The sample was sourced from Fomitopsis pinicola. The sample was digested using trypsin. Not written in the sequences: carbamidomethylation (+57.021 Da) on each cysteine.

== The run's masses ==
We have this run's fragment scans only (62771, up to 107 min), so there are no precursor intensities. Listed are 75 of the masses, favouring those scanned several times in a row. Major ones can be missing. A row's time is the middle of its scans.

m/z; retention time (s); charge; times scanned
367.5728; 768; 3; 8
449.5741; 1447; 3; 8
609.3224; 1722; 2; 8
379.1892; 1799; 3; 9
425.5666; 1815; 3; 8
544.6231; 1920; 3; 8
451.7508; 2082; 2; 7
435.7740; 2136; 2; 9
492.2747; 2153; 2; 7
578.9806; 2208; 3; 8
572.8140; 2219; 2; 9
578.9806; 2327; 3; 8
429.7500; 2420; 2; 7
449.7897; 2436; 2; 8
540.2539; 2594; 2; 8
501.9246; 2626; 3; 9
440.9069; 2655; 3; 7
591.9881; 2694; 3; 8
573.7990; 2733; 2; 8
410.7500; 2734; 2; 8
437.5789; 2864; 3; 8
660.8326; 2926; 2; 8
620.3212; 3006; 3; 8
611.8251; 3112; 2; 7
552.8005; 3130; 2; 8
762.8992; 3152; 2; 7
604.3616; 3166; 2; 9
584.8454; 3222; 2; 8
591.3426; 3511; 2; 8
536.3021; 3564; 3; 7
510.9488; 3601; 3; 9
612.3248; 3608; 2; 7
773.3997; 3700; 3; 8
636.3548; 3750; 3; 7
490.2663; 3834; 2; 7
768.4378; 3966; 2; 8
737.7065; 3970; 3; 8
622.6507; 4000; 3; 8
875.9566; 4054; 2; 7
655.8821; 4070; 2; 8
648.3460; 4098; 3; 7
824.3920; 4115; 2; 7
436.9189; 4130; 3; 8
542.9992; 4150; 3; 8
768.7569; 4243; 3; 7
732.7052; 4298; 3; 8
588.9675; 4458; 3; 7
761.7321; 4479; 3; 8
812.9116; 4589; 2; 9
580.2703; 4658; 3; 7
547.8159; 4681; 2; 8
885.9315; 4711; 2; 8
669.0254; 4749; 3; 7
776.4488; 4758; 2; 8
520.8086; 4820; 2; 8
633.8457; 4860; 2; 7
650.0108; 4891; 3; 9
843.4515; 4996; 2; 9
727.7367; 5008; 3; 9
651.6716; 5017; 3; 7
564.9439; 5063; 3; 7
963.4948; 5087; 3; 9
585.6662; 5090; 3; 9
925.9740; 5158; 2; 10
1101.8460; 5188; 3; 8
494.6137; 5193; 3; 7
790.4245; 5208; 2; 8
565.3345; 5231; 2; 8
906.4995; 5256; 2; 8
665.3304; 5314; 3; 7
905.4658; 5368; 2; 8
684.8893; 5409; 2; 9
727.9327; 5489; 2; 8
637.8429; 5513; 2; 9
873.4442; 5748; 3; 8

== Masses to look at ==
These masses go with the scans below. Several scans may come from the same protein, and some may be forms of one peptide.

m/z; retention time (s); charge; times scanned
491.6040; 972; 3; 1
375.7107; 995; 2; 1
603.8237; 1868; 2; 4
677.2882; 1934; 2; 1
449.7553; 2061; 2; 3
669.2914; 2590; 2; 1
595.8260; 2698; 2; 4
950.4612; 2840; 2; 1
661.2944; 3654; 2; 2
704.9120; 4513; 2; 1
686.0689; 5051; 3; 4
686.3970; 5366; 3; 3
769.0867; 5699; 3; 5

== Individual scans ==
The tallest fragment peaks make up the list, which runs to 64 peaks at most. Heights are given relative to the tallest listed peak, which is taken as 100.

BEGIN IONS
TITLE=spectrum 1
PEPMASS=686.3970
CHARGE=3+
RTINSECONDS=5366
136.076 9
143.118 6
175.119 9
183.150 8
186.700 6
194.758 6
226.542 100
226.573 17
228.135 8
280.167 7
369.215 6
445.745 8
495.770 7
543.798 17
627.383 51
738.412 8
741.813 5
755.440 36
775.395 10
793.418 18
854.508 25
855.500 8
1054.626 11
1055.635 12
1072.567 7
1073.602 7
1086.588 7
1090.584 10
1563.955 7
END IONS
Peaks accounted for:
mz,ion
627.38,y5
755.44,y6
854.51,y7
793.42,b8
1055.64,y9+i
1054.63,y9
1090.58,b11
175.12,y1
228.14,internal VQ
445.75,b9^2
738.41,y6-NH3
1072.57,b11-H2O
143.12,a2
369.22,y6-H2O^2
Proposed sequence: GLIHLN(deam)GSPISLVQPEILR (confidence 80%)

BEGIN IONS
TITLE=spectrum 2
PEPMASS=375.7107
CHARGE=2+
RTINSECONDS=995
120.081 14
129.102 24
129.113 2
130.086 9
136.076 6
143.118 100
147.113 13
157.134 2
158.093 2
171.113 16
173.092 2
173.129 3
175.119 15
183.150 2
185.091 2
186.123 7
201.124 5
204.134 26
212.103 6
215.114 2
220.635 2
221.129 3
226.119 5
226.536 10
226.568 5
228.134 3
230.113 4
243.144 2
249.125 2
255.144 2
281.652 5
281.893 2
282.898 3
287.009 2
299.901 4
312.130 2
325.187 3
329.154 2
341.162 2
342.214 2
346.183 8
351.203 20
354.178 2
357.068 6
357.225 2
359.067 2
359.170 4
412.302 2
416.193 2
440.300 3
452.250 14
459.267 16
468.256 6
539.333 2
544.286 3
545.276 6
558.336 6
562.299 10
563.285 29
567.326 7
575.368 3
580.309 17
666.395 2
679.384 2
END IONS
Peaks accounted for:
mz,ion
143.12,a2
563.29,y5-NH3
204.13,y2
129.10,y1-H2O
351.20,y3
580.31,y5
171.11,b2
452.25,y4
120.08,Imm-F
147.11,y1
562.30,y5-H2O
130.09,y1-NH3
186.12,y2-H2O
212.10,internal QT-H2O
281.65,y5-H2O^2
230.11,internal QT
228.13,internal VQ
221.13,internal TF-CO
249.13,internal TF
Proposed sequence: AVQTFGK (confidence 99%)

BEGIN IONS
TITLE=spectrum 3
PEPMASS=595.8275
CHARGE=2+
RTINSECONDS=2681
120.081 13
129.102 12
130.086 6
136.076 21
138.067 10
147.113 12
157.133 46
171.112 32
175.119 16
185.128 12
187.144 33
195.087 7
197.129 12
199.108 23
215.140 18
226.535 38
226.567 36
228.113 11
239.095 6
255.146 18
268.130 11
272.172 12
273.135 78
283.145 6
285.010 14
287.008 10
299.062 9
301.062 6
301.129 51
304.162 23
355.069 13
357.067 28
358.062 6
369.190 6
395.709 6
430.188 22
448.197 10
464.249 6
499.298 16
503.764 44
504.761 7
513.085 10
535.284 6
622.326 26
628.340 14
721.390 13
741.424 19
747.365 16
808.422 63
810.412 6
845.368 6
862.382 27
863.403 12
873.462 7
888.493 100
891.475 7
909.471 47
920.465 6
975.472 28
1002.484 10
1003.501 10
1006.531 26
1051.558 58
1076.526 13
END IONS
Peaks accounted for:
mz,ion
808.42,y8
909.47,y9
157.13,a2
503.76,y10^2
622.33,y6
1006.53,y10
721.39,y7
129.10,y1-H2O
147.11,y1
185.13,b2
891.48,y9-H2O
535.28,y5
464.25,y4
395.71,y8-H2O^2
130.09,y1-NH3
Proposed sequence: ALPTSVSASMVK (confidence 99%)

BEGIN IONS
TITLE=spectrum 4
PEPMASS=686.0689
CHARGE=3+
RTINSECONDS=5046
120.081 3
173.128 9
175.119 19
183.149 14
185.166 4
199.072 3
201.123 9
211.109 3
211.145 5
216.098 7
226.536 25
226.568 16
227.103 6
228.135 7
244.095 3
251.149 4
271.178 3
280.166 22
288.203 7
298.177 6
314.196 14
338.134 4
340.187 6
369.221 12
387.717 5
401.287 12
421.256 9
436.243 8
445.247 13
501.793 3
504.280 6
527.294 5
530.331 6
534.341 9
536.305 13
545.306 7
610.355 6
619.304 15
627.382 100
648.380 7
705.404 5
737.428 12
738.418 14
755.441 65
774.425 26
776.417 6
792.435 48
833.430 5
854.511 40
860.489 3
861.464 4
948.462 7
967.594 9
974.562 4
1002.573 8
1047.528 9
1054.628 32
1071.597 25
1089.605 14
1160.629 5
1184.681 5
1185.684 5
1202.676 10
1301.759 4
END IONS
Peaks accounted for:
mz,ion
627.38,y5
755.44,y6
792.44,b8
854.51,y7
1054.63,y9
774.43,b8-H2O
1071.60,b11-H2O
280.17,internal SPI-H2O
175.12,y1
1089.61,b11
314.20,y5^2
738.42,y6-NH3
183.15,internal PI-CO
536.31,b11-H2O^2
445.25,b9^2
401.29,y3
737.43,y6-H2O
369.22,y6-H2O^2
967.59,y8
534.34,b5
173.13,internal IS-CO
421.26,b4
201.12,internal IS
436.24,b9-H2O^2
1002.57,b10
648.38,b6
545.31,b11^2
288.20,y2
228.14,internal LN
610.36,y5-NH3
340.19,internal PEI
298.18,internal SPI
227.10,internal PE
530.33,y4
1185.68,b12-H2O+i
1184.68,b12-H2O
387.72,b8-H2O^2
705.40,b7
211.15,internal PI
251.15,internal IH
1301.76,b13
271.18,y2-NH3
501.79,b10^2
Proposed sequence: GLIHLNGSPISLVQPEILR (confidence 99%)

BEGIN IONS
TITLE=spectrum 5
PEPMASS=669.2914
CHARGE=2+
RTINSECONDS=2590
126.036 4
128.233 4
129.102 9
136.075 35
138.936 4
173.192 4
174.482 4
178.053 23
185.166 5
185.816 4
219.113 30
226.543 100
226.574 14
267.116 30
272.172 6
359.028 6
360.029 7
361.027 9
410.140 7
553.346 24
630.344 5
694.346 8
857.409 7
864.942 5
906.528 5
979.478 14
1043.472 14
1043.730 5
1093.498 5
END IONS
Peaks accounted for:
mz,ion
136.08,Imm-Y
267.12,a2
979.48,y9-CH4SO
1043.47,y9
129.10,y1-H2O
694.35,y6
857.41,y7
410.14,b3
630.34,y6-CH4SO
Proposed sequence: YMDAYSAM(ox)ELK (confidence 90%)

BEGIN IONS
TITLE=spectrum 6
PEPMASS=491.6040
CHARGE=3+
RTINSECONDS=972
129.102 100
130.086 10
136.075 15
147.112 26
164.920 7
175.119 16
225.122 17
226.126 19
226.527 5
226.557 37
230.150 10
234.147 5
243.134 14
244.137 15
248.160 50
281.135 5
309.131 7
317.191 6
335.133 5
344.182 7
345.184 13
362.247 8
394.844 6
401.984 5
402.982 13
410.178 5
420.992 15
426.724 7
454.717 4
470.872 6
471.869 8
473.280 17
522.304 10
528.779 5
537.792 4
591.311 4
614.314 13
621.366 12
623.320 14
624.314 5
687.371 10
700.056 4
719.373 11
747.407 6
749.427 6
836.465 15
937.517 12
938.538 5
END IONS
Peaks accounted for:
mz,ion
175.12,y1
836.47,y7
136.08,Imm-Y
623.32,y12^2
614.31,y12-H2O^2
937.52,y8
621.37,y5
522.30,y4
687.37,y13^2
309.13,internal GGGH
426.72,b9^2
749.43,y6
528.78,y9-H2O^2
537.79,y9^2
Proposed sequence: VKGGGHTSQVYALR (confidence 75%); VKGGGHTSQVYAIR (confidence 25%)
The sequence fits with Ile and with Leu.

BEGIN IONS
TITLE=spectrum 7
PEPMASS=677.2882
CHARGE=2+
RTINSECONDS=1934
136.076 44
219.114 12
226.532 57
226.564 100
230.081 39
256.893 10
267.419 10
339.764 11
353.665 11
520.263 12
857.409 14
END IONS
Peaks accounted for:
mz,ion
136.08,Imm-Y
857.41,y7
Proposed sequence: YM(ox)DAYSAM(ox)ELK (confidence 60%)

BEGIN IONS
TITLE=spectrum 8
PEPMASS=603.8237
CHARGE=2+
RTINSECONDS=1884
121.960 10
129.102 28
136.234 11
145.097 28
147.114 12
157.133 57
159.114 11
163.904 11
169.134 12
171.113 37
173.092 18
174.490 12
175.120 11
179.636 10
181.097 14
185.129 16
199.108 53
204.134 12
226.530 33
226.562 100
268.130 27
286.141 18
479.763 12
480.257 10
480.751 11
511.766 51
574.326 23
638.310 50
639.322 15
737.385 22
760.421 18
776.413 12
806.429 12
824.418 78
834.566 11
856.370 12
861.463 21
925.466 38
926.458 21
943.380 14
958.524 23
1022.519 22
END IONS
Against scan 3, this peptide measures about 15.99 Da heavier. The peaks in common include that scan's b2 and y1. Shifted by that mass: that scan's y6 to 638.31, y7 to 737.39, y8 to 824.42, y9 to 925.47, y10 to 1022.52.
Peaks accounted for:
mz,ion
824.42,y8
157.13,a2
511.77,y10^2
638.31,y6
925.47,y9
129.10,y1-H2O
268.13,internal PTS-H2O
958.52,y10-CH4SO
1022.52,y10
737.39,y7
861.46,y9-CH4SO
760.42,y8-CH4SO
286.14,internal PTS
185.13,b2
147.11,y1
479.76,y10-CH4SO^2
480.26,y4
Proposed sequence: ALPTSVSASM(ox)VK (confidence 99%)

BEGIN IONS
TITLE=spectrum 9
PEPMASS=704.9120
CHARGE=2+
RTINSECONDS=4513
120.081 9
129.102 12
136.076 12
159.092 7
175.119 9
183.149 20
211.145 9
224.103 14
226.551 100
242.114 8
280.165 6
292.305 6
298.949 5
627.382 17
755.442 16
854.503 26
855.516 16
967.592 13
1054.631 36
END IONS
Relative to scan 4, this peptide measures about 647.38 Da lighter. Shared peaks include that scan's y1, y5, y6, y7, y8 and y9.
Peaks accounted for:
mz,ion
1054.63,y9
854.50,y7
183.15,internal PI-CO
627.38,y5
755.44,y6
224.10,b3-H2O
967.59,y8
211.15,internal PI
175.12,y1
242.11,b3
Proposed sequence: GSPISLVQPEILR (confidence 99%)

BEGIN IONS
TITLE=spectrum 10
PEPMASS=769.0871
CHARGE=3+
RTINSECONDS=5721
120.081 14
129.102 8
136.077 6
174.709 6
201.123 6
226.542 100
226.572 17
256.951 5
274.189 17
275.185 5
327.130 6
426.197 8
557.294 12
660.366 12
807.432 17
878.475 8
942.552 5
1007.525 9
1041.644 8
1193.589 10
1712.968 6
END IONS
Peaks accounted for:
mz,ion
274.19,y2
807.43,y7
120.08,Imm-F
660.37,y6
1193.59,y11
1007.53,y9
1041.64,b9
878.48,y8
136.08,Imm-Y
942.55,b8
Proposed sequence: LKVYEPVLVAGEEAFSAIDVR (confidence 90%)

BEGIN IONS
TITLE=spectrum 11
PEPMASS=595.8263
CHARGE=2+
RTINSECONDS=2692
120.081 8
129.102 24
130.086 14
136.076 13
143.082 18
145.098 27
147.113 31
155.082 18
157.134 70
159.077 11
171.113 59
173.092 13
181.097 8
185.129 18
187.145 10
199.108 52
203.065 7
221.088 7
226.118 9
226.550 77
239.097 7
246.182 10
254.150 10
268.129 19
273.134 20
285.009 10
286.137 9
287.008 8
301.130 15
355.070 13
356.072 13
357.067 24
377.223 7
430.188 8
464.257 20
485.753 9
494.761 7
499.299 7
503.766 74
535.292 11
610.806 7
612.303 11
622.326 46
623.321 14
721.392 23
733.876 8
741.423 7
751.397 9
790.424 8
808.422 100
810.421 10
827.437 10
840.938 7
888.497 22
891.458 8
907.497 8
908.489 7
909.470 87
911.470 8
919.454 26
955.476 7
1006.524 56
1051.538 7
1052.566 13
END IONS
Same precursor as scan 3 and at about the same time. Shared peaks include that scan's y4, y5, y6, y7, y8, y9, y10 and y10^2.
Peaks accounted for:
mz,ion
808.42,y8
909.47,y9
503.77,y10^2
157.13,a2
171.11,internal PT-CO
1006.52,y10
199.11,internal PT
622.33,y6
147.11,y1
129.10,y1-H2O
721.39,y7
464.26,y4
185.13,b2
130.09,y1-NH3
535.29,y5
159.08,internal SA
246.18,y2
181.10,internal PT-H2O
891.46,y9-H2O
377.22,y3
494.76,y10-H2O^2
Proposed sequence: ALPTSVSASMVK (confidence 99%)

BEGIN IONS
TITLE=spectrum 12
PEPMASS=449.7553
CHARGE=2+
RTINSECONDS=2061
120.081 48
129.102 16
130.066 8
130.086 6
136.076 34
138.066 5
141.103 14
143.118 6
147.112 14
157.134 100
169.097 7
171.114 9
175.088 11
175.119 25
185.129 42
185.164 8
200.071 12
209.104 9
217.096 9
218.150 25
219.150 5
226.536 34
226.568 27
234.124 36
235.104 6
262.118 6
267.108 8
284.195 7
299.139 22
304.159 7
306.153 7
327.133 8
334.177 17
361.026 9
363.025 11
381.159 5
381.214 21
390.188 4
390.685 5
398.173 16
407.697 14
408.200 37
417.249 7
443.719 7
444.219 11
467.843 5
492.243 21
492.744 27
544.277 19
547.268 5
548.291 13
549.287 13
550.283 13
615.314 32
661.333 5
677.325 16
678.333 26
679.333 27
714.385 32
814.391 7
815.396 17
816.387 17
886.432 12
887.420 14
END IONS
Peaks accounted for:
mz,ion
157.13,a2
185.13,b2
136.08,Imm-Y
615.31,y5
714.39,y6
218.15,y2
381.21,y3
544.28,y4
334.18,internal VAY
129.10,y1-H2O
398.17,internal AYY
147.11,y1
284.20,b3
130.09,y1-NH3
Proposed sequence: ALVAYYAK (confidence 99%)
Further peaks fit a co-eluting peptide: NFVPAHEMIER/3 at m/z 448.22, with y1 175.12, b2 262.12, y2 304.16, y3 417.25, y4 548.29, y5 677.33, y6 814.39

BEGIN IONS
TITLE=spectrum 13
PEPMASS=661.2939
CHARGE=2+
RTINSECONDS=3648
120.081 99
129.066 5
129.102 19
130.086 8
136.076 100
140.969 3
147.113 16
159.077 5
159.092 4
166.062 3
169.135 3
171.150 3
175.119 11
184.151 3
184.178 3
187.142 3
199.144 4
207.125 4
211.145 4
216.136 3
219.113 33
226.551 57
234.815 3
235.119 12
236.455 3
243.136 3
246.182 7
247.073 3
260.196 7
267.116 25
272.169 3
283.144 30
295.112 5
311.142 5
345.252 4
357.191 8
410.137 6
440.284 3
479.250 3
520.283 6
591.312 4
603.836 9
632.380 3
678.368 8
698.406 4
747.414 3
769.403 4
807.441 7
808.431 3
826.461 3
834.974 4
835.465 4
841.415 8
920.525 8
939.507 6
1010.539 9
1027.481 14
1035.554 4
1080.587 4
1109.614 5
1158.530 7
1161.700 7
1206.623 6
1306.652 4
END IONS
Compared with scan 5, this peptide measures about 15.99 Da lighter. Recurring here: that scan's b3. Shifted by that mass: scan 5's y7 to 841.42, y9 to 1027.48.
Peaks accounted for:
mz,ion
136.08,Imm-Y
267.12,a2
129.10,y1-H2O
147.11,y1
1027.48,y9
841.42,y7
130.09,y1-NH3
1158.53,y10
260.20,y2
410.14,b3
520.28,y4
295.11,b2
591.31,y5
Proposed sequence: YMDAYSAMELK (confidence 99%)

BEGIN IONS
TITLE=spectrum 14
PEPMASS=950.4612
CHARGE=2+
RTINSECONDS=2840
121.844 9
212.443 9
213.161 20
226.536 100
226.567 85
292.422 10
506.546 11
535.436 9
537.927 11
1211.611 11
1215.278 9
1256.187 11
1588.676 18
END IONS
Peaks accounted for:
mz,ion
213.16,b2
1588.68,y16
1211.61,y13
Proposed sequence: VLVCCGPGNQGGDGLVAAR (confidence 60%)

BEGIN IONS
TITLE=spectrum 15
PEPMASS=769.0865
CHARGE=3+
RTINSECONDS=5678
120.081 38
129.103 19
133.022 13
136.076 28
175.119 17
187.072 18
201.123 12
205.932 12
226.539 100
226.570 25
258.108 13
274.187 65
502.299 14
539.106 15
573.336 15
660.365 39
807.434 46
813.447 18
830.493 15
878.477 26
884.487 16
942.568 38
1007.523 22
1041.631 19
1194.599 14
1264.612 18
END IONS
The same precursor as scan 10. The peaks in common include that scan's b8, b9, y2, y6, y7, y8 and y9.
Peaks accounted for:
mz,ion
274.19,y2
807.43,y7
660.37,y6
120.08,Imm-F
942.57,b8
136.08,Imm-Y
878.48,y8
1007.52,y9
1041.63,b9
1264.61,y12
187.07,internal GE
175.12,y1
573.34,y5
502.30,y4
258.11,internal AGE
Proposed sequence: LKVYEPVLVAGEEAFSAIDVR (confidence 99%)

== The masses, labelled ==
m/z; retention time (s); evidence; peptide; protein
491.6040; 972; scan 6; VKGGGHTSQVYALR (I or L uncertain); Ribosomal protein S9 (S8FRK2)
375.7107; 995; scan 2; AVQTFGK; Ribosomal protein S9 (S8FRK2)
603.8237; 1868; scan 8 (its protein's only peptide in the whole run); ALPTSVSASM(ox)VK; D-xylose 1-dehydrogenase (NADP(+), D-xylono-1,5-lactone-forming) (A0A165MG21) (rests on one peptide)
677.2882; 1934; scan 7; YM(ox)DAYSAM(ox)ELK (uncertain); Ribosomal protein S9 (S8FRK2), if the peptide is right
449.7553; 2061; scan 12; ALVAYYAK; Ribosomal protein S9 (S8FRK2)
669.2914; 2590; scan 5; YMDAYSAM(ox)ELK; Ribosomal protein S9 (S8FRK2)
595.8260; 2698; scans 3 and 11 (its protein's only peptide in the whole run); ALPTSVSASMVK; D-xylose 1-dehydrogenase (NADP(+), D-xylono-1,5-lactone-forming) (A0A165MG21) (rests on one peptide)
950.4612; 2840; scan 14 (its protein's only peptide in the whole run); VLVCCGPGNQGGDGLVAAR (uncertain); NAD(P)H-hydrate epimerase (A0A165TPD8), if the peptide is right (rests on one peptide)
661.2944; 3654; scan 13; YMDAYSAMELK; Ribosomal protein S9 (S8FRK2)
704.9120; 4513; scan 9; GSPISLVQPEILR; Ribosomal protein S9 (S8FRK2)
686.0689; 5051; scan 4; GLIHLNGSPISLVQPEILR; Ribosomal protein S9 (S8FRK2)
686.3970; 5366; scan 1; GLIHLN(deam)GSPISLVQPEILR (uncertain); Ribosomal protein S9 (S8FRK2), if the peptide is right
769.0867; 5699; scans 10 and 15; LKVYEPVLVAGEEAFSAIDVR; Ribosomal protein S9 (S8FRK2)

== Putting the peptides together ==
- Scans 2, 4, 5, 6, 9, 10, 12, 13 and 15: 7 peptides of Ribosomal protein S9 (FOMPIDRAFT_1022053, S8FRK2, Fomitopsis schrenkii). These scans cover residues 7-13, 28-67, 70-83 and 89-107 of its 144 residues. Scans 1 and 7 may belong here too.